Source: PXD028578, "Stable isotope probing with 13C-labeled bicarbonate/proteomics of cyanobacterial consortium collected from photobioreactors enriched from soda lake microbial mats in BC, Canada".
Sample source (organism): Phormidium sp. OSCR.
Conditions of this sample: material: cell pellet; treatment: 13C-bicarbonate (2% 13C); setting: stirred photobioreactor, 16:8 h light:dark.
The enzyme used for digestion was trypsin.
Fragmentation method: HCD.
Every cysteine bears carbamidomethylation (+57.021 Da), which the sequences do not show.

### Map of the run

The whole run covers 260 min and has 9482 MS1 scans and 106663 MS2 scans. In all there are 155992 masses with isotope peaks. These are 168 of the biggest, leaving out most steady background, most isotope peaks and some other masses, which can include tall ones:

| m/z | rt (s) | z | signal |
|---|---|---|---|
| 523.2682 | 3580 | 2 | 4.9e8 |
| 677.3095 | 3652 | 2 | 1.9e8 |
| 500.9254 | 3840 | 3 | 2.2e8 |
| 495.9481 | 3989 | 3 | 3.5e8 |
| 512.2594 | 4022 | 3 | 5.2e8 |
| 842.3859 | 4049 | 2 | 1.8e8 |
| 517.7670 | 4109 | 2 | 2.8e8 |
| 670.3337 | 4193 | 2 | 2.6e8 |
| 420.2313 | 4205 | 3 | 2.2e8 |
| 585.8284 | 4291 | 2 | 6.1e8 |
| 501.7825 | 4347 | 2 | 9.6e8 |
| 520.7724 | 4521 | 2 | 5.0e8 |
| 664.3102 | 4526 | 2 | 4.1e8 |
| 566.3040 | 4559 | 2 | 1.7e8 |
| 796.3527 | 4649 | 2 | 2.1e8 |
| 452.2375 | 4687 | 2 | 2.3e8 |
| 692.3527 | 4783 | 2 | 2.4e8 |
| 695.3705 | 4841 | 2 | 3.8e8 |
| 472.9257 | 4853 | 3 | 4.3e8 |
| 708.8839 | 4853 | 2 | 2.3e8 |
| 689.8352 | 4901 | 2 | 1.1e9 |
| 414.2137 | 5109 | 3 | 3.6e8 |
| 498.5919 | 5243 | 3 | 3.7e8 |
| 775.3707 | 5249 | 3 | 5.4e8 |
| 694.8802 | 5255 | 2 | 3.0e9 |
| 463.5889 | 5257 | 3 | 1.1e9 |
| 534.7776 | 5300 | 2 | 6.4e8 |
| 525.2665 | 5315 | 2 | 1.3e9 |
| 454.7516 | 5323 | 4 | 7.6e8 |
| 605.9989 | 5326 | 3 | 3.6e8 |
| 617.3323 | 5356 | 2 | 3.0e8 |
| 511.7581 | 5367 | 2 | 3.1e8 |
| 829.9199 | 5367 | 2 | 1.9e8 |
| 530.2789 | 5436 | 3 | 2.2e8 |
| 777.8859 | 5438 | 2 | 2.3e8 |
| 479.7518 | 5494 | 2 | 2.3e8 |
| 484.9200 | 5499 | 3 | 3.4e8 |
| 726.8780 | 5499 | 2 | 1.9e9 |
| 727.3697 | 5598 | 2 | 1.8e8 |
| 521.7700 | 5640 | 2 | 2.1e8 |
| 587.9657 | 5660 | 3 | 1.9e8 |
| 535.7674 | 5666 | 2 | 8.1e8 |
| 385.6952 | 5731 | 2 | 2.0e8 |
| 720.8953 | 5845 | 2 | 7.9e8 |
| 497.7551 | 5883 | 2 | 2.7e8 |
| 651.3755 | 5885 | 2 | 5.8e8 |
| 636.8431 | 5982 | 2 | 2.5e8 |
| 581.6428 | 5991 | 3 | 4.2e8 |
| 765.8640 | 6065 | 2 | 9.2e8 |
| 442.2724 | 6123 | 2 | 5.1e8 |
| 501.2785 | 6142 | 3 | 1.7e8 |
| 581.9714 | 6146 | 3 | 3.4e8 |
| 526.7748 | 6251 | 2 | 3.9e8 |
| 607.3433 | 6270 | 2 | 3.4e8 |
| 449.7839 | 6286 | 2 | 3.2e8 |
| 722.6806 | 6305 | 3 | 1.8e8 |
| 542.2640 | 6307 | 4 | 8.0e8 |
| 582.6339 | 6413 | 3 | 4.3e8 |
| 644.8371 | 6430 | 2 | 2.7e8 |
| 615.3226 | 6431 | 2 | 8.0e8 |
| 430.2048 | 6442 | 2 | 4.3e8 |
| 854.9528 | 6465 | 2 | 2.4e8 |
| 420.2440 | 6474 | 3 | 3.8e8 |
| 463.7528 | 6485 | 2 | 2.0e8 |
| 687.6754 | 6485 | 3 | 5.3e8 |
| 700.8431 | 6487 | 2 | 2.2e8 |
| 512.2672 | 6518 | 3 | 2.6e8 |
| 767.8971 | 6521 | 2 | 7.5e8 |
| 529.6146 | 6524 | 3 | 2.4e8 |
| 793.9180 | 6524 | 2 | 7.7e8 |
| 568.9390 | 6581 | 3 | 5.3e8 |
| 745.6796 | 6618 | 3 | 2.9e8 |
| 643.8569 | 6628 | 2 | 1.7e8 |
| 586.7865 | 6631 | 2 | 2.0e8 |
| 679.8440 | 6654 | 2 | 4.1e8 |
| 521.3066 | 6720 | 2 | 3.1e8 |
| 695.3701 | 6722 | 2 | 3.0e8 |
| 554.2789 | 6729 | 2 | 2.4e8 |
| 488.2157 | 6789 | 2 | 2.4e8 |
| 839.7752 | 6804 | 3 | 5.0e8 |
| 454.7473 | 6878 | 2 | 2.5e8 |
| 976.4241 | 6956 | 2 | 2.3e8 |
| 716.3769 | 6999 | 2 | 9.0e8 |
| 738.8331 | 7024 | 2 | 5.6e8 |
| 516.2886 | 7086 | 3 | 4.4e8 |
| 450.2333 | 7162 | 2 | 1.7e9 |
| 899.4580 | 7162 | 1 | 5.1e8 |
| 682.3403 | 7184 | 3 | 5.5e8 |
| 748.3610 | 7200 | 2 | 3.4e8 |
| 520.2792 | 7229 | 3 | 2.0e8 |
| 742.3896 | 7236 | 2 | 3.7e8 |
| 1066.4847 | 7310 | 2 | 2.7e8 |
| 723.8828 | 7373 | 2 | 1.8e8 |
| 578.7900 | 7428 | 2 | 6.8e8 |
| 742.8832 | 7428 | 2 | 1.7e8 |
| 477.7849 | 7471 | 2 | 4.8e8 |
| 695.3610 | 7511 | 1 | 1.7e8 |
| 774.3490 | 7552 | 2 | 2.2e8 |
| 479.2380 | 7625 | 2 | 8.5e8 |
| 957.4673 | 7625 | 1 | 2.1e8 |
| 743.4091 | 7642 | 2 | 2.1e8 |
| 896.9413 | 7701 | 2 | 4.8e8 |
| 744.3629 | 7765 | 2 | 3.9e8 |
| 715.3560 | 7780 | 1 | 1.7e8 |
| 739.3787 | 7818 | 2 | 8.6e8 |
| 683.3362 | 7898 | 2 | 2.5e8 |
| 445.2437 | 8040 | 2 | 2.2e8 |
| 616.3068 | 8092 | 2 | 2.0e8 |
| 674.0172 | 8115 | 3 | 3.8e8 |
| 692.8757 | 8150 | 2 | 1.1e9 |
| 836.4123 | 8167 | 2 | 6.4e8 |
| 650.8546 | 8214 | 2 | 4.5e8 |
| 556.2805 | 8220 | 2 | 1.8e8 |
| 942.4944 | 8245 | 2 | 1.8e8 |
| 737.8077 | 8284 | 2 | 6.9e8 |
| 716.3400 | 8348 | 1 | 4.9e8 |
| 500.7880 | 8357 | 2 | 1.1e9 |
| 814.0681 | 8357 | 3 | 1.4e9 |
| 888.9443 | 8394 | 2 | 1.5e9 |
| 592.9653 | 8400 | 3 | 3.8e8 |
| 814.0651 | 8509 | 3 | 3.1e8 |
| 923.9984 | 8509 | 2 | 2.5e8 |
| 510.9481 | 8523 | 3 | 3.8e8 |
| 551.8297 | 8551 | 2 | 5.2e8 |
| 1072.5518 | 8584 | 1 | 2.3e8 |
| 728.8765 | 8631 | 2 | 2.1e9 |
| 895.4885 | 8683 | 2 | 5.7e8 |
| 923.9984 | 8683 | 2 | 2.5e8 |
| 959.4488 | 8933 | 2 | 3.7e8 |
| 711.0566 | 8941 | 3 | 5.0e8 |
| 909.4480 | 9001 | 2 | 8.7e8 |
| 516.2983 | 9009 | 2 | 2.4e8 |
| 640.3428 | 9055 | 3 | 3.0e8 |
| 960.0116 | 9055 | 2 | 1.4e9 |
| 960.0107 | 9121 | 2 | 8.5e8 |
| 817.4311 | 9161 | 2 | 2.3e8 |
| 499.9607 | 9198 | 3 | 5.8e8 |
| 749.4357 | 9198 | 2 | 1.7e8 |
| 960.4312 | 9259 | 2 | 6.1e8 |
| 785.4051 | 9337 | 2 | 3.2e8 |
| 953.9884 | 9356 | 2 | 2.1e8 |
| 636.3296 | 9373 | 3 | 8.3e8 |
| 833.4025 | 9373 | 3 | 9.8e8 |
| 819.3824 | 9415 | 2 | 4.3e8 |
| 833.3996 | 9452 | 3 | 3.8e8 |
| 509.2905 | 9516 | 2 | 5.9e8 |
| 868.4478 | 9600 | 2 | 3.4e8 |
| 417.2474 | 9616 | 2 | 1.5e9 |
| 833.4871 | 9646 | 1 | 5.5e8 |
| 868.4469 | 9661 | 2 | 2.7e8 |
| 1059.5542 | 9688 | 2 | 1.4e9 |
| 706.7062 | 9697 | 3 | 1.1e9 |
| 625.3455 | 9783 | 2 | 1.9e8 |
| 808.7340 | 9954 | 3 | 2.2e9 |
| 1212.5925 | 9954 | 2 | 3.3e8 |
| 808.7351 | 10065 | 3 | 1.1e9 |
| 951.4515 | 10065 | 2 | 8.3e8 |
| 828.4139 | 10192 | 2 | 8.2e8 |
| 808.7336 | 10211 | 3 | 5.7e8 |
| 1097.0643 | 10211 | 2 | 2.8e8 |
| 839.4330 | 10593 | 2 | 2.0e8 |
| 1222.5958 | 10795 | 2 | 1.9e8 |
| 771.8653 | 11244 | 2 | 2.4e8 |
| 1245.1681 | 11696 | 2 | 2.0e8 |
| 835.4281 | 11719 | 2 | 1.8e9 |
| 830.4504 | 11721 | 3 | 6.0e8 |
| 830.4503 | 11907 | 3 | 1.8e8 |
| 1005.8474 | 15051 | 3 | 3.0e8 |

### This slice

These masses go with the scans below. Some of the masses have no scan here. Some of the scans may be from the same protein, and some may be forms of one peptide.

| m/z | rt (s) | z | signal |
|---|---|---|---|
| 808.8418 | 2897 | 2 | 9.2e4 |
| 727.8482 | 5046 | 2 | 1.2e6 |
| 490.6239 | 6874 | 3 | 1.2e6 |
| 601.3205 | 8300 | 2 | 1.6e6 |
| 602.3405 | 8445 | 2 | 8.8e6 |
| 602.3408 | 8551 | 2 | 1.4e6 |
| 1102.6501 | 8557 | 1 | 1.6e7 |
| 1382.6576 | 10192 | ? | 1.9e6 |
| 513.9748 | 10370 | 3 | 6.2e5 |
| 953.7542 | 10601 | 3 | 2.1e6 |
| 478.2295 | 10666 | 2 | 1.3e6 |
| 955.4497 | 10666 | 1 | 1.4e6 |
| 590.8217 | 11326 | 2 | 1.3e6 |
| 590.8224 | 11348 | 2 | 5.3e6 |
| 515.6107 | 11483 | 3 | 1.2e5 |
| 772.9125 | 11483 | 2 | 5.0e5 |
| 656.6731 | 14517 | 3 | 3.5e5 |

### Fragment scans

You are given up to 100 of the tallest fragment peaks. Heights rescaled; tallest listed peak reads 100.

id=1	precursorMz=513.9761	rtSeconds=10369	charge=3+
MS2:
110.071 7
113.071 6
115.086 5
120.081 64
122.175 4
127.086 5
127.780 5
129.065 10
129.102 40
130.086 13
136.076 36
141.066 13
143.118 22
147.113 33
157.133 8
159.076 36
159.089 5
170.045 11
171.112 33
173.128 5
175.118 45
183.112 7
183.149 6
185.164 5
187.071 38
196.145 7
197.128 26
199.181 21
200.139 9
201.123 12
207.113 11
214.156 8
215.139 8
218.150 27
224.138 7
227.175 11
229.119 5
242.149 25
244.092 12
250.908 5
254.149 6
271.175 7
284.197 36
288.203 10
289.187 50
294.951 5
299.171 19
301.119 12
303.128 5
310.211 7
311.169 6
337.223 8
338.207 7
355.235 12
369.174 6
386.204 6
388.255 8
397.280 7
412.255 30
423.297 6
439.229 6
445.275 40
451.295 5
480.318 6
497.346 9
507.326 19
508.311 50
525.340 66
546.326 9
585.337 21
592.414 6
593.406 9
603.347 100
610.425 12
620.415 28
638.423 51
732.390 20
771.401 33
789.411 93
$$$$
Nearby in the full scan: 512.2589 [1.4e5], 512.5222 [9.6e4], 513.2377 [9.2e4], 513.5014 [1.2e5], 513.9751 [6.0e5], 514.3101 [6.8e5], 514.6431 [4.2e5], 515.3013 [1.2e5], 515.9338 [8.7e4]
Peaks accounted for: 129.102 (y1-H2O) | 130.086 (y1-NH3) | 141.066 (internal-GT-H2O) | 143.118 (internal-LG-CO) | 147.113 (y1) | 159.076 (internal-GT) | 171.112 (internal-LG) | 187.071 (internal-GE) | 199.181 (internal-IL-CO) | 200.139 (y2-H2O) | 201.123 (y2-NH3) | 214.156 (a2) | 218.150 (y2) | 224.138 (b2-H2O) | 227.175 (internal-IL) | 242.149 (b2) | 244.092 (internal-GEG) | 271.175 (y3-H2O) | 284.197 (internal-LLG) | 289.187 (y3) | 299.171 (internal-GVAA) | 337.223 (b3-H2O) | 338.207 (b3-NH3) | 355.235 (b3) | 386.204 (y9-H2O 2+) | 388.255 (y4) | 397.280 (internal-ILLG) | 445.275 (y5) | 451.295 (b4-NH3) | 497.346 (a5) | 507.326 (b5-H2O) | 508.311 (b5-NH3) | 525.340 (b5) | 546.326 (y6) | 585.337 (y7-H2O) | 603.347 (y7) | 610.425 (a6) | 620.415 (b6-H2O) | 638.423 (b6) | 732.390 (y8) | 771.401 (y9-H2O) | 789.411 (y9)
Leading candidate: QILLGLIGEGTGVAAK (firm)
Protein: ATPase AAA-2 domain protein (Osc7112_2669, K9VG78, Phormidium nigroviride)

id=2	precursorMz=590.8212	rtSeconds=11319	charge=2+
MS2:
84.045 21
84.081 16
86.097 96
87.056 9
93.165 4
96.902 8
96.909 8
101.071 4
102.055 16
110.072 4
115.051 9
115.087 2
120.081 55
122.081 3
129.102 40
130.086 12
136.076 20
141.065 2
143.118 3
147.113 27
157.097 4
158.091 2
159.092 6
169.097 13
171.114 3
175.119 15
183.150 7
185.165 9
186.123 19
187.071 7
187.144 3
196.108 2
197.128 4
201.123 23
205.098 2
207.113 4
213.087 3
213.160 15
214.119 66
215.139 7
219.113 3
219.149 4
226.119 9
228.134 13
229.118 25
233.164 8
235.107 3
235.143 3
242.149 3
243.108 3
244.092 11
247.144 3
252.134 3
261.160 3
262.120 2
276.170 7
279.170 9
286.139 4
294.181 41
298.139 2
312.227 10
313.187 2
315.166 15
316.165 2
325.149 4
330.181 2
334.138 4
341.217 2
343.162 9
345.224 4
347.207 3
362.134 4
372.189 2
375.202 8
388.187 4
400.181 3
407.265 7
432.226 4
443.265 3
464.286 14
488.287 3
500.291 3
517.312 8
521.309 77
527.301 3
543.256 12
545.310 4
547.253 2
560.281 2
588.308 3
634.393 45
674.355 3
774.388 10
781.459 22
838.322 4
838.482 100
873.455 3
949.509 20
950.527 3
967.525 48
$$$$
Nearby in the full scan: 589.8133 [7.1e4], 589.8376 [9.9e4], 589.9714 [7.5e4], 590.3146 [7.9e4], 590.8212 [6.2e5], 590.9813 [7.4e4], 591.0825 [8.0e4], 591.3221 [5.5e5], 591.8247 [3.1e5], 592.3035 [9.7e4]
Peaks accounted for: 84.045 (imm(E-H2O)) | 84.081 (imm(K-NH3)) | 86.097 (imm(L/I)) | 87.056 (a2) | 102.055 (imm(E)) | 115.051 (b2) | 120.081 (imm(F)) | 129.102 (y1-H2O) | 130.086 (y1-NH3) | 143.118 (internal-LG-CO) | 147.113 (y1) | 157.097 (internal-GV) | 171.114 (internal-LG) | 186.123 (a3) | 187.071 (internal-EG) | 196.108 (b3-H2O) | 201.123 (internal-VE-CO) | 205.098 (internal-GF) | 214.119 (b3) | 228.134 (internal-LGG) | 229.118 (internal-VE) | 233.164 (internal-FL-CO) | 261.160 (internal-FL) | 276.170 (y2-H2O) | 286.139 (internal-GVE) | 294.181 (y2) | 315.166 (a4) | 325.149 (b4-H2O) | 334.138 (internal-EGF) | 341.217 (internal-LGGL) | 343.162 (b4) | 372.189 (a5) | 375.202 (internal-GFLG) | 400.181 (b5) | 407.265 (y3) | 464.286 (y4) | 521.309 (y5) | 547.253 (b6) | 634.393 (y6) | 781.459 (y7) | 838.482 (y8) | 949.509 (y9-H2O) | 967.525 (y9)
Leading candidate: GGVEGFLGGLFK (firm)

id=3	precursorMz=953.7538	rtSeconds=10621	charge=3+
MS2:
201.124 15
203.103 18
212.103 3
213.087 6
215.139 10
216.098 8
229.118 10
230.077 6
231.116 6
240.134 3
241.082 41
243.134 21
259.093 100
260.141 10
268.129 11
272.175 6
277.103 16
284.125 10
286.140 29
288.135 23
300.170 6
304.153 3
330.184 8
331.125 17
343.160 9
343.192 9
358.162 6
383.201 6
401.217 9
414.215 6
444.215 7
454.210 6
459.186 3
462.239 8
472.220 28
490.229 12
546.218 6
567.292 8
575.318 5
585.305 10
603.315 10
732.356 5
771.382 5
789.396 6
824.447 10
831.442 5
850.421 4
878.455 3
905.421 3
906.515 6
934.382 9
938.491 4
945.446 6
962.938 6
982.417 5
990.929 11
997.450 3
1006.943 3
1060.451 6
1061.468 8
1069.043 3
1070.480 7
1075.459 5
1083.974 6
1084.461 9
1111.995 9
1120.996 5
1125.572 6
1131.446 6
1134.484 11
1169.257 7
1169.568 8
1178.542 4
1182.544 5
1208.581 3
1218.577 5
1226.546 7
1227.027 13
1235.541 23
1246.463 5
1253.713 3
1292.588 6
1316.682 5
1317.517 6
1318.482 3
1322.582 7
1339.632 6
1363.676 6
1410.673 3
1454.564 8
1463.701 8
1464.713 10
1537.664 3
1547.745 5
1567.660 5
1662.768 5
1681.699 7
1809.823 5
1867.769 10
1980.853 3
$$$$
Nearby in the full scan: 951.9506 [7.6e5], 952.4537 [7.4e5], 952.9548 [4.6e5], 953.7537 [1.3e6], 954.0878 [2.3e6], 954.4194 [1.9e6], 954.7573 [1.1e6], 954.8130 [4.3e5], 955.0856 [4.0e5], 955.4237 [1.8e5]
Peaks accounted for: 203.103 (b2) | 259.093 (y2-H2O) | 277.103 (y2) | 286.140 (b3-H2O) | 304.153 (b3) | 331.125 (internal-DSQ) | 343.160 (internal-NDL) | 358.162 (internal-DLE) | 401.217 (internal-TWI) | 414.215 (internal-IWN) | 459.186 (internal-QTND) | 462.239 (a4) | 472.220 (b4-H2O) | 490.229 (b4) | 575.318 (a5) | 585.305 (b5-H2O) | 603.315 (b5) | 771.382 (b6-H2O) | 789.396 (b6) | 905.421 (b15 2+) | 962.938 (b16 2+) | 997.450 (b17-H2O 2+) | 1061.468 (b18-H2O 2+) | 1070.480 (b18 2+) | 1111.995 (b19-H2O 2+) | 1120.996 (b19 2+) | 1226.546 (b21-H2O 2+) | 1227.027 (b21-NH3 2+) | 1235.541 (b21 2+) | 1339.632 (b11) | 1410.673 (b12) | 1547.745 (b13) | 1662.768 (b14) | 1809.823 (b15)
Leading candidate: TTTWIWNLHADAHDFDSQTNDLEE (firm)

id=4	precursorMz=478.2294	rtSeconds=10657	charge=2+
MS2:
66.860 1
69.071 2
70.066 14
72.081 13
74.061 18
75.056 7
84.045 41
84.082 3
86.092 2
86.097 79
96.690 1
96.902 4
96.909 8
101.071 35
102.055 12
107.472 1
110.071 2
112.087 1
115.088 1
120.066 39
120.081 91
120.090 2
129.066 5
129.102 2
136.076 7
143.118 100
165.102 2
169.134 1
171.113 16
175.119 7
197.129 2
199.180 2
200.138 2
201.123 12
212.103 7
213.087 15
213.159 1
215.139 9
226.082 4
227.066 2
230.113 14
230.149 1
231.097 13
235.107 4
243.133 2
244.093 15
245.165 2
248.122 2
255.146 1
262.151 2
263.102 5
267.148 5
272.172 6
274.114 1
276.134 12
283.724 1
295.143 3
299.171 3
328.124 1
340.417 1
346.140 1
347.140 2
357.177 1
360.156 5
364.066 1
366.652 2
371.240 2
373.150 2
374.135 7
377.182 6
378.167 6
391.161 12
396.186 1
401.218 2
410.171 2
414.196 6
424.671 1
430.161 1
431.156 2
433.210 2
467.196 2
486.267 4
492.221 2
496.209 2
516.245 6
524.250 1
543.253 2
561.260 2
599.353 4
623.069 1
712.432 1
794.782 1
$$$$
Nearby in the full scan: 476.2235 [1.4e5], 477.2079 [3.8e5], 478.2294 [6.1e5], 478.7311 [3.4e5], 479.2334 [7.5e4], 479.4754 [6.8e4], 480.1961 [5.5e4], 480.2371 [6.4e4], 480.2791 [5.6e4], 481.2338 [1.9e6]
Peaks accounted for: 74.061 (imm(T)) | 84.045 (imm(Q-NH3)) | 86.097 (imm(L/I)) | 101.071 (imm(Q)) | 102.055 (y1-H2O) | 120.066 (y1) | 120.081 (imm(F)) | 143.118 (a2) | 171.113 (b2) | 230.113 (y2-H2O) | 231.097 (y2-NH3) | 235.107 (internal-DF-CO) | 244.093 (internal-QD) | 248.122 (y2) | 263.102 (internal-DF) | 267.148 (internal-FF-CO) | 276.134 (internal-FQ) | 295.143 (internal-FF) | 299.171 (b3) | 357.177 (internal-IQD) | 377.182 (y3-H2O) | 378.167 (y3-NH3) | 391.161 (internal-QDF) | 396.186 (b4-H2O) | 410.171 (internal-DFF) | 414.196 (b4) | 524.250 (y4-H2O) | 543.253 (b5-H2O) | 561.260 (b5)
Leading candidate: GIQDFFQT (firm)

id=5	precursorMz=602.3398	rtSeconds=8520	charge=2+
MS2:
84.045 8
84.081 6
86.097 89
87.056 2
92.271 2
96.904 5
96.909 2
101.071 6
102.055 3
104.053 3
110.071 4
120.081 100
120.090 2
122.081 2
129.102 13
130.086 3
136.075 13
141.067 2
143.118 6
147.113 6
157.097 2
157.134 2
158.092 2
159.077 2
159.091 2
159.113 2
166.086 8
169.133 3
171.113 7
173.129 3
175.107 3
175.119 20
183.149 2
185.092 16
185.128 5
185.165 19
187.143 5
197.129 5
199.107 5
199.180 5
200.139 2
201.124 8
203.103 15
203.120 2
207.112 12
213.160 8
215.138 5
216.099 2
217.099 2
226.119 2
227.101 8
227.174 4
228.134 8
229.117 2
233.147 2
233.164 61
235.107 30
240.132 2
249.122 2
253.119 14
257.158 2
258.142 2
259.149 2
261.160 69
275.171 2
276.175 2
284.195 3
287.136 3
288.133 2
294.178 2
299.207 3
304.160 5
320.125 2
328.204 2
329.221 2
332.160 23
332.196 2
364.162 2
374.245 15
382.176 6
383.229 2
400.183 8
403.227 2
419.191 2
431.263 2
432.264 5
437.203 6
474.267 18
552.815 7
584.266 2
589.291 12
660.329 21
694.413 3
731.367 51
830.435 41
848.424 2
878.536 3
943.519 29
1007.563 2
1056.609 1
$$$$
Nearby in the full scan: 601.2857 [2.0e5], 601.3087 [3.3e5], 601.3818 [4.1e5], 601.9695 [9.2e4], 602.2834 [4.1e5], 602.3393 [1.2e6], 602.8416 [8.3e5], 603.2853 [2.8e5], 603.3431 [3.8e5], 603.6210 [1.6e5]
Peaks accounted for: 84.045 (imm(E-H2O)) | 86.097 (imm(L/I)) | 102.055 (imm(E)) | 120.081 (imm(F)) | 143.118 (internal-VA-CO) | 158.092 (y1-NH3) | 171.113 (internal-VA) | 175.119 (y1) | 185.165 (internal-IV-CO) | 199.180 (internal-LI-CO) | 201.124 (internal-VE-CO) | 213.160 (internal-IV) | 227.174 (internal-LI) | 229.117 (internal-VE) | 233.164 (a2) | 261.160 (b2) | 284.195 (internal-IVA) | 287.136 (y2-NH3) | 304.160 (y2) | 374.245 (b3) | 403.227 (y3) | 474.267 (y4) | 589.291 (y5) | 660.329 (y6) | 731.367 (y7) | 830.435 (y8) | 943.519 (y9) | 1056.609 (y10)
Leading candidate: FLIVAADAVER (firm)

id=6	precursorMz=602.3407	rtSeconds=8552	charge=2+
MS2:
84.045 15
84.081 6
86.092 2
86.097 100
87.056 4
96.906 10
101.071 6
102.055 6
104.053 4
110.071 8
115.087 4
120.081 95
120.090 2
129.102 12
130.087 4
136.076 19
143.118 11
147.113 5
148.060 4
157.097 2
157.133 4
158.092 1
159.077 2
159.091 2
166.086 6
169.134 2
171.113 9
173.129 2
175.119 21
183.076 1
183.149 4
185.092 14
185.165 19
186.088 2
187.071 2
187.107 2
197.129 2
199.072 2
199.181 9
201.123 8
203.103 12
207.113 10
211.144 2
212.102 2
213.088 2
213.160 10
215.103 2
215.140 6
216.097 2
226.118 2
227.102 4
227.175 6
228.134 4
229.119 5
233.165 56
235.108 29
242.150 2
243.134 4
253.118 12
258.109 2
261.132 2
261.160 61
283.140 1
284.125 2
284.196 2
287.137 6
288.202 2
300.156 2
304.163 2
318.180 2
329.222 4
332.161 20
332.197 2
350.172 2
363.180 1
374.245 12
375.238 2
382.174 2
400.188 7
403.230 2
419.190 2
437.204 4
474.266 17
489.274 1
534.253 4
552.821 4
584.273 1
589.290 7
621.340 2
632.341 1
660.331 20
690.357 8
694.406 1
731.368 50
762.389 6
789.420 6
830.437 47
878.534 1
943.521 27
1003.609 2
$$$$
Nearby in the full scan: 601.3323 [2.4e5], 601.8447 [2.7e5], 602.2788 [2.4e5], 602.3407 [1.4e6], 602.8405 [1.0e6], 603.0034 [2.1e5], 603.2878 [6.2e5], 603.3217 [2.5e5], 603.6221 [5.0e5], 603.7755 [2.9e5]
The same precursor as scan 5. The peaks in common include that scan's y2, y3, y4, y5, y6, y7, y8 and y9.
Peaks accounted for: 84.045 (imm(E-H2O)) | 86.097 (imm(L/I)) | 102.055 (imm(E)) | 120.081 (imm(F)) | 158.092 (y1-NH3) | 159.077 (internal-AD-CO) | 175.119 (y1) | 185.165 (internal-IV-CO) | 187.071 (internal-AD) | 199.181 (internal-LI-CO) | 201.123 (internal-VE-CO) | 213.160 (internal-IV) | 227.175 (internal-LI) | 229.119 (internal-VE) | 233.165 (a2) | 258.109 (internal-AAD) | 261.160 (b2) | 284.196 (internal-IVA) | 287.137 (y2-NH3) | 300.156 (internal-AVE) | 304.163 (y2) | 374.245 (b3) | 403.230 (y3) | 474.266 (y4) | 589.290 (y5) | 660.331 (y6) | 731.368 (y7) | 830.437 (y8) | 943.521 (y9)
Leading candidate: FLIVAADAVER (firm)
Further peaks fit a co-eluting peptide: AVATQSLQELCINSIR [z=3] - 171.113 (b2) | 242.150 (b3) | 288.202 (y2) | 375.238 (y3) | 489.274 (y4) | 762.389 (y6)

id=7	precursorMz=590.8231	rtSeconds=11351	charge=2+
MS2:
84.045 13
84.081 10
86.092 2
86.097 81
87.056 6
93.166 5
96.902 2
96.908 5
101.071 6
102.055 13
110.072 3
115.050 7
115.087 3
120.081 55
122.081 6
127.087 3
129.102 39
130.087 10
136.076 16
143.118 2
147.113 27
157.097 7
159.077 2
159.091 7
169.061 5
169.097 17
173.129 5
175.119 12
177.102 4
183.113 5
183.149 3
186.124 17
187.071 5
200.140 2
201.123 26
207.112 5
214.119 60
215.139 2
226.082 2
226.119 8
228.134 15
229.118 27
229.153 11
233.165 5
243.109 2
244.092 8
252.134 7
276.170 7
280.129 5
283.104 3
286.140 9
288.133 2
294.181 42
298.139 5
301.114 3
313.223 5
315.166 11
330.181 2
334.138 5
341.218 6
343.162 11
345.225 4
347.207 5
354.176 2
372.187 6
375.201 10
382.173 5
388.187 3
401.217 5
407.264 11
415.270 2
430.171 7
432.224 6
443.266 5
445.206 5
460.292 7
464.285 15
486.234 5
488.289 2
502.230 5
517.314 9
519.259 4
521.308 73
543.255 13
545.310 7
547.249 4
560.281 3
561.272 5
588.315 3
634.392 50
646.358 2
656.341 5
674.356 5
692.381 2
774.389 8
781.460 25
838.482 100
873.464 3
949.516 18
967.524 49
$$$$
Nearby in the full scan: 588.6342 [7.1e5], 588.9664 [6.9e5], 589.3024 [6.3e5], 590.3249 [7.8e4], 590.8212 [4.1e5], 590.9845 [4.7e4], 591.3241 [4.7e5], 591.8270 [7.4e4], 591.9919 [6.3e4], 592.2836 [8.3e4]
The same precursor as scan 2. Shared peaks include scan 2's y2, y3, y4, y5, y6, y7, y8 and y9.
Peaks accounted for: 84.045 (imm(E-H2O)) | 84.081 (imm(K-NH3)) | 86.097 (imm(L/I)) | 87.056 (a2) | 102.055 (imm(E)) | 115.050 (b2) | 120.081 (imm(F)) | 129.102 (y1-H2O) | 130.087 (y1-NH3) | 147.113 (y1) | 157.097 (internal-GV) | 159.077 (internal-EG-CO) | 169.061 (internal-EG-H2O) | 186.124 (a3) | 187.071 (internal-EG) | 201.123 (internal-VE-CO) | 214.119 (b3) | 228.134 (internal-LGG) | 229.118 (internal-VE) | 276.170 (y2-H2O) | 286.140 (internal-GVE) | 294.181 (y2) | 315.166 (a4) | 334.138 (internal-EGF) | 341.218 (internal-LGGL) | 343.162 (b4) | 375.201 (internal-GFLG) | 382.173 (b5-H2O) | 407.264 (y3) | 464.285 (y4) | 519.259 (a6) | 521.308 (y5) | 547.249 (b6) | 634.392 (y6) | 781.460 (y7) | 838.482 (y8) | 949.516 (y9-H2O) | 967.524 (y9)
Leading candidate: GGVEGFLGGLFK (firm)

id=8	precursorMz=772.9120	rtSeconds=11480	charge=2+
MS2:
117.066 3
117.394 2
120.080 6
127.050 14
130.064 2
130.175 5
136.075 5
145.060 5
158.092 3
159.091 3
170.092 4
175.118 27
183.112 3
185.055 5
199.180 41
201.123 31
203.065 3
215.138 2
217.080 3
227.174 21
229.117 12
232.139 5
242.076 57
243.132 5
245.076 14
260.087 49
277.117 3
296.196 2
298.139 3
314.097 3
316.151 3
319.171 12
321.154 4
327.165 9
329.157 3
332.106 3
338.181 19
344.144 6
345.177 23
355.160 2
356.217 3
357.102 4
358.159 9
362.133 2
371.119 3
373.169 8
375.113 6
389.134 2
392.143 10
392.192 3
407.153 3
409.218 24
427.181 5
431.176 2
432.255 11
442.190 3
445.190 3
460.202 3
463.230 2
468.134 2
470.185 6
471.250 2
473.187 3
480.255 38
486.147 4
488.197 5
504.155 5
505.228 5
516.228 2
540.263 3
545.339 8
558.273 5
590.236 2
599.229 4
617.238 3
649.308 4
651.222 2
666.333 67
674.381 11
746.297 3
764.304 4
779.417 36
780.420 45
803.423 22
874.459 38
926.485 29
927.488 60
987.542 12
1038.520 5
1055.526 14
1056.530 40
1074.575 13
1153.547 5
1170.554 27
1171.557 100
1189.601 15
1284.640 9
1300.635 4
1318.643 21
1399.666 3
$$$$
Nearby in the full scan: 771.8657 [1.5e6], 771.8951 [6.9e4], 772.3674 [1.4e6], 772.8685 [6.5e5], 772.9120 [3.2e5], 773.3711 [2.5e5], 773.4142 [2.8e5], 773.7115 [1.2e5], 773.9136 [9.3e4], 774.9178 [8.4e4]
Peaks accounted for: 158.092 (y1-NH3) | 175.118 (y1) | 199.180 (a2) | 227.174 (b2) | 232.139 (y2) | 298.139 (internal-DSL-H2O) | 314.097 (internal-EDS-H2O) | 316.151 (internal-DSL) | 319.171 (y3) | 332.106 (internal-EDS) | 356.217 (b3) | 358.159 (internal-LED) | 432.255 (y4) | 445.190 (internal-LEDS) | 540.263 (b5-H2O) | 545.339 (y5) | 558.273 (b5) | 674.381 (y6) | 803.423 (y7) | 874.459 (y8) | 987.542 (y9) | 1074.575 (y10) | 1189.601 (y11) | 1300.635 (y12-H2O) | 1318.643 (y12)
Leading candidate: LLEDSLAEEILSGR (firm)
Protein: ATPase AAA-2 domain protein (Osc7112_2669, K9VG78, Phormidium nigroviride)

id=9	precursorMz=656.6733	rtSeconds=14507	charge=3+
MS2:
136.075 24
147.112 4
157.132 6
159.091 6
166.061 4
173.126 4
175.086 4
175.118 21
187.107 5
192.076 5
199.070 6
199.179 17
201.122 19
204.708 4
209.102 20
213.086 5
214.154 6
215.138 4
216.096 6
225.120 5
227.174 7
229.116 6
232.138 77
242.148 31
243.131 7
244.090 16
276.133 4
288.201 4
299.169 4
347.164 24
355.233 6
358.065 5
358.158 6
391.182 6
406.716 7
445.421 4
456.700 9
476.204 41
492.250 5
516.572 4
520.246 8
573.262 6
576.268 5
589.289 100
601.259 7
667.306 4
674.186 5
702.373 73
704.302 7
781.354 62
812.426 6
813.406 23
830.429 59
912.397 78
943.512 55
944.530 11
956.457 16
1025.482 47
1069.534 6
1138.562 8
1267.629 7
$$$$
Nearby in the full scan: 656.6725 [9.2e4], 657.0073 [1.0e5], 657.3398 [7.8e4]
Peaks accounted for: 175.118 (y1) | 199.179 (internal-LL-CO) | 209.102 (b2) | 213.086 (internal-PD) | 214.154 (internal-LQ-CO) | 215.138 (internal-LE-CO) | 225.120 (internal-LE-H2O) | 227.174 (internal-LL) | 232.138 (y2) | 242.148 (internal-LQ) | 243.131 (internal-LE) | 347.164 (y3) | 355.233 (internal-LLQ) | 358.158 (internal-LED) | 391.182 (b7 2+) | 406.716 (y7-H2O 2+) | 456.700 (b8 2+) | 476.204 (y4) | 492.250 (a5) | 520.246 (b5) | 573.262 (internal-PDVFN) | 589.289 (y5) | 702.373 (y6) | 704.302 (internal-PDVFNM) | 781.354 (b7) | 812.426 (y7-H2O) | 813.406 (y7-NH3) | 830.429 (y7) | 912.397 (b8) | 943.512 (y8) | 1025.482 (b9) | 1138.562 (b10)
Leading candidate: AHPDVFNMLLQILEDGR (firm)
Protein: ATPase AAA-2 domain protein (Osc7112_2669, K9VG78, Phormidium nigroviride)

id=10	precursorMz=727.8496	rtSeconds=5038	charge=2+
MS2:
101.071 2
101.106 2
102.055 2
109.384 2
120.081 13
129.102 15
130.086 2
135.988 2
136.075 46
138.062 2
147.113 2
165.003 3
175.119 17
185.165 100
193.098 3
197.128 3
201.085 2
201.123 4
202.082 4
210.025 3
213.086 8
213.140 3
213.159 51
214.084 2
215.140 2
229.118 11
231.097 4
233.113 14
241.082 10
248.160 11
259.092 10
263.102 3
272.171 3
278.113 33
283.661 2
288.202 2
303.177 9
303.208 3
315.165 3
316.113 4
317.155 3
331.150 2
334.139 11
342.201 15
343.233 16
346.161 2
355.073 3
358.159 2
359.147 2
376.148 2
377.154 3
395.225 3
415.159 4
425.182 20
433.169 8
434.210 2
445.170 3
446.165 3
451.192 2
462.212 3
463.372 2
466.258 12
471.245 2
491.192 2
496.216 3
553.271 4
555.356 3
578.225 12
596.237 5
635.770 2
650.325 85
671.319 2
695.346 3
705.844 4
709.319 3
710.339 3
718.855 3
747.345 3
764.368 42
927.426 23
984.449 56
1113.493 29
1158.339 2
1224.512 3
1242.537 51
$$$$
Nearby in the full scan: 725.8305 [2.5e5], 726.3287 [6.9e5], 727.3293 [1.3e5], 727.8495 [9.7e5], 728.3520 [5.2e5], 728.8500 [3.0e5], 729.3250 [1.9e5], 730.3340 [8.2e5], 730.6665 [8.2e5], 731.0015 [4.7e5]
Peaks accounted for: 102.055 (imm(E)) | 136.075 (imm(Y)) | 175.119 (y1) | 185.165 (a2) | 201.123 (internal-VE-CO) | 213.159 (b2) | 229.118 (internal-VE) | 231.097 (internal-EE-CO) | 241.082 (internal-EE-H2O) | 259.092 (internal-EE) | 278.113 (internal-YN) | 303.177 (y3) | 316.113 (internal-EEG) | 317.155 (y6-NH3 2+) | 342.201 (b3) | 358.159 (internal-VEE) | 471.245 (b4) | 553.271 (y5) | 650.325 (y6) | 747.345 (y7-NH3) | 764.368 (y7) | 927.426 (y8) | 984.449 (y9) | 1113.493 (y10) | 1242.537 (y11)
Leading candidate: LVEEGYNPSYGAR (firm)
Protein: ATPase AAA-2 domain protein (Osc7112_2669, K9VG78, Phormidium nigroviride)

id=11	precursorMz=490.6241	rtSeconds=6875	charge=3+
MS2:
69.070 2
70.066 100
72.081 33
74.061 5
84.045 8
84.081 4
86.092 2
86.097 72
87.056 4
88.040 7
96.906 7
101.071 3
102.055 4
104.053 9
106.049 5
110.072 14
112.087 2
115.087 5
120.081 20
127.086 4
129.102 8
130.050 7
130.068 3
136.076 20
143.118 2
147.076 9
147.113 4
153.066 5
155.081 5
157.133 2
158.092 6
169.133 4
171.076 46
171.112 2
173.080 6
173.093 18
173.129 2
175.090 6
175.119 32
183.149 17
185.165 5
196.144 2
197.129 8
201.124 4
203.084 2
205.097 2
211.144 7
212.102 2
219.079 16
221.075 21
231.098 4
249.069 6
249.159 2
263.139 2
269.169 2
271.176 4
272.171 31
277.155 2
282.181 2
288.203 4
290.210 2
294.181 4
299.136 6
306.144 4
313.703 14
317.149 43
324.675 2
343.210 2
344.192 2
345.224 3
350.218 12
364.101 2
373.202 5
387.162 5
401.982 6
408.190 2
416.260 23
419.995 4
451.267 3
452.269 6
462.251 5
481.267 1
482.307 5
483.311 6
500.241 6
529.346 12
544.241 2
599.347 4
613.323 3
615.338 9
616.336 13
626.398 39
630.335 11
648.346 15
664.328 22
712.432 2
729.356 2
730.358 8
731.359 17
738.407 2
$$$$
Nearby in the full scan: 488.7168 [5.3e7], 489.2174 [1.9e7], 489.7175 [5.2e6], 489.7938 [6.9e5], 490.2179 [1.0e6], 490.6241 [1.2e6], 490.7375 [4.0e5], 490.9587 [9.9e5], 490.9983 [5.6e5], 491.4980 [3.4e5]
Peaks accounted for: 70.066 (imm(P)) | 72.081 (imm(V)) | 86.097 (imm(L/I)) | 87.056 (imm(N)) | 110.072 (imm(H)) | 112.087 (imm(R-NH3)) | 143.118 (internal-GL-CO) | 158.092 (y1-NH3) | 169.133 (internal-PV-CO) | 171.112 (internal-GL) | 175.119 (y1) | 183.149 (internal-PL-CO) | 185.165 (a2) | 197.129 (internal-PV) | 211.144 (internal-PL) | 212.102 (internal-PN) | 271.176 (y2-NH3) | 282.181 (internal-PLA) | 288.203 (y2) | 294.181 (internal-PVP) | 299.136 (internal-PNS) | 313.703 (y6 2+) | 324.675 (b6 2+) | 345.224 (y3) | 350.218 (b3) | 373.202 (b7 2+) | 416.260 (y4) | 529.346 (y5) | 626.398 (y6) | 630.335 (b6-H2O) | 648.346 (b6)
Leading candidate: VLHPNSPVPLAGLR (firm)

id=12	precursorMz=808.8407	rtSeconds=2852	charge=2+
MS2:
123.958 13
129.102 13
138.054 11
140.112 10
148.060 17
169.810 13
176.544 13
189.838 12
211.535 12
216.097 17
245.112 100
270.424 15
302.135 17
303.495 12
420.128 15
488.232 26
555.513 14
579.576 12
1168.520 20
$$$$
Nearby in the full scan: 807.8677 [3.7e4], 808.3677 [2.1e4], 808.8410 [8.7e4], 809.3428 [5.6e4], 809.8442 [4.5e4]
Peaks accounted for: -
Leading candidate: no peptide assigned

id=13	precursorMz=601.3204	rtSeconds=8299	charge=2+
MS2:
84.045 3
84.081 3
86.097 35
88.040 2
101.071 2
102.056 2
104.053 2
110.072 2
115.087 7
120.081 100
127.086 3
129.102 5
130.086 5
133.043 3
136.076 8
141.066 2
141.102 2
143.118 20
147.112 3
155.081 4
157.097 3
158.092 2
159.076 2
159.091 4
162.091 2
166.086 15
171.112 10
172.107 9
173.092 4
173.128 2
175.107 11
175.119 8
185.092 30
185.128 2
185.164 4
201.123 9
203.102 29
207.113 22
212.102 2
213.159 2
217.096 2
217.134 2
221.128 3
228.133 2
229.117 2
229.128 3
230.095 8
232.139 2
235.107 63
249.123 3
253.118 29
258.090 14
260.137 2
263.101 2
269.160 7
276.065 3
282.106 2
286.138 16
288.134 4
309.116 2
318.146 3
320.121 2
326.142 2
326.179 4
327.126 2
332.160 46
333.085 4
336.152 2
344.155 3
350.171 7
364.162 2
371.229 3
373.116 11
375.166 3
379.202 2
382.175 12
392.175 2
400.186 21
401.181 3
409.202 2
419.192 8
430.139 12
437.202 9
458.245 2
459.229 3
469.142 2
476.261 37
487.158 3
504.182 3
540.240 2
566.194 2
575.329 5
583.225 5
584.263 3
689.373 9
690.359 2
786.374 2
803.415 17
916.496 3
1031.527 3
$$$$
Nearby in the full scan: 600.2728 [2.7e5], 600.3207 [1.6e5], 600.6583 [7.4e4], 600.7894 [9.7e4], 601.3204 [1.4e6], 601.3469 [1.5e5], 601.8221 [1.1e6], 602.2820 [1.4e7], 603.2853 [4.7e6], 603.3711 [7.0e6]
Peaks accounted for: 86.097 (imm(L/I)) | 88.040 (imm(D)) | 120.081 (imm(F)) | 143.118 (a2) | 158.092 (y1-NH3) | 171.112 (b2) | 175.119 (y1) | 232.139 (y2) | 286.138 (b3) | 476.261 (y4) | 575.329 (y5) | 689.373 (y6) | 803.415 (y7) | 916.496 (y8) | 1031.527 (y9)
Leading candidate: GLDINNVPFGR (firm)

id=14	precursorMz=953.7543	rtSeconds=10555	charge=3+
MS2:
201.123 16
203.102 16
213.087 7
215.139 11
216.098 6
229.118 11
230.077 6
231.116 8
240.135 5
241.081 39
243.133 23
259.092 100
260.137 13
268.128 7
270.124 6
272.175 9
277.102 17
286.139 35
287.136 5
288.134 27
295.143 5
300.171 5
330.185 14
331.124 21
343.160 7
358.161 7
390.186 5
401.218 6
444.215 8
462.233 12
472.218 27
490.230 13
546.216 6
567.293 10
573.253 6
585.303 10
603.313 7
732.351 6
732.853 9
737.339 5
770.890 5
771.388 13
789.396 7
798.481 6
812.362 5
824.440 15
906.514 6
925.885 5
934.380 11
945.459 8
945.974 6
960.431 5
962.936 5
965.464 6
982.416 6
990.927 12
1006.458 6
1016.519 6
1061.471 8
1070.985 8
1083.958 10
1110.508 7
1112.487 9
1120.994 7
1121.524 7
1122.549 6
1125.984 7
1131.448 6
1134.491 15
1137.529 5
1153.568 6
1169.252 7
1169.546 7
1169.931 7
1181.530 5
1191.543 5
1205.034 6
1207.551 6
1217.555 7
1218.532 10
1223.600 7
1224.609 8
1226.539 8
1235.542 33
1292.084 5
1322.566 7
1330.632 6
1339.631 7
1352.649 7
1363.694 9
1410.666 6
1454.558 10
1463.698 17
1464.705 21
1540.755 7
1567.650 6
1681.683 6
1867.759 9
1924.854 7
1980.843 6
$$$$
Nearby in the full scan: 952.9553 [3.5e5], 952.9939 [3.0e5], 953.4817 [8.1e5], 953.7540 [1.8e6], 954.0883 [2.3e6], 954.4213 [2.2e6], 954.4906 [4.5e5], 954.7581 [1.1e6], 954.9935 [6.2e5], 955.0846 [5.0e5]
Same precursor as scan 3. Recurring here: that scan's b5, b6, b11, b12, b16 2+, b19 2+, b21 2+ and y2.
Peaks accounted for: 203.102 (b2) | 259.092 (y2-H2O) | 277.102 (y2) | 286.139 (b3-H2O) | 331.124 (internal-DSQ) | 343.160 (internal-NDL) | 358.161 (internal-DLE) | 390.186 (y3) | 401.218 (internal-TWI) | 462.233 (a4) | 472.218 (b4-H2O) | 490.230 (b4) | 585.303 (b5-H2O) | 603.313 (b5) | 771.388 (b6-H2O) | 789.396 (b6) | 962.936 (b16 2+) | 1006.458 (b17 2+) | 1016.519 (b8) | 1061.471 (b18-H2O 2+) | 1112.487 (b19-NH3 2+) | 1120.994 (b19 2+) | 1153.568 (b9) | 1224.609 (b10) | 1226.539 (b21-H2O 2+) | 1235.542 (b21 2+) | 1292.084 (b22 2+) | 1339.631 (b11) | 1410.666 (b12) | 1924.854 (b16)
Leading candidate: TTTWIWNLHADAHDFDSQTNDLEE (firm)

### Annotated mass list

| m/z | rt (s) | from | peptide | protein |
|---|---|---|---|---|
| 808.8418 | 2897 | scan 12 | not assigned | - |
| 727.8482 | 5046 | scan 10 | LVEEGYNPSYGAR | ATPase AAA-2 domain protein (K9VG78) |
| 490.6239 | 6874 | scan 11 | VLHPNSPVPLAGLR | - |
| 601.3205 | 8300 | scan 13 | GLDINNVPFGR | - |
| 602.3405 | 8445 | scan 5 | FLIVAADAVER | - |
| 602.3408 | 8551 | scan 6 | FLIVAADAVER | - |
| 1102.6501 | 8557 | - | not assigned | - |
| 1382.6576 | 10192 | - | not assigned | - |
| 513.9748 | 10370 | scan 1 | QILLGLIGEGTGVAAK | ATPase AAA-2 domain protein (K9VG78) |
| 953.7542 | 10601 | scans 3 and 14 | TTTWIWNLHADAHDFDSQTNDLEE | - |
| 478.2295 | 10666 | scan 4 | GIQDFFQT | - |
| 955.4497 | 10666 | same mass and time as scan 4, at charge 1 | GIQDFFQT | - |
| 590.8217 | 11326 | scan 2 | GGVEGFLGGLFK | - |
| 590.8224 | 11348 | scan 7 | GGVEGFLGGLFK | - |
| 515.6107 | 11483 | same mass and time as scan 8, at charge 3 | LLEDSLAEEILSGR | ATPase AAA-2 domain protein (K9VG78) |
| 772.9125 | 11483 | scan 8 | LLEDSLAEEILSGR | ATPase AAA-2 domain protein (K9VG78) |
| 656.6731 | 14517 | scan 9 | AHPDVFNMLLQILEDGR | ATPase AAA-2 domain protein (K9VG78) |

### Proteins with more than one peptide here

- Scans 1, 8, 9 and 10: 4 peptides of ATPase AAA-2 domain protein (Osc7112_2669, K9VG78, Phormidium nigroviride). These scans cover residues 32-47, 626-642, 758-770 and 779-792 of its 825 residues.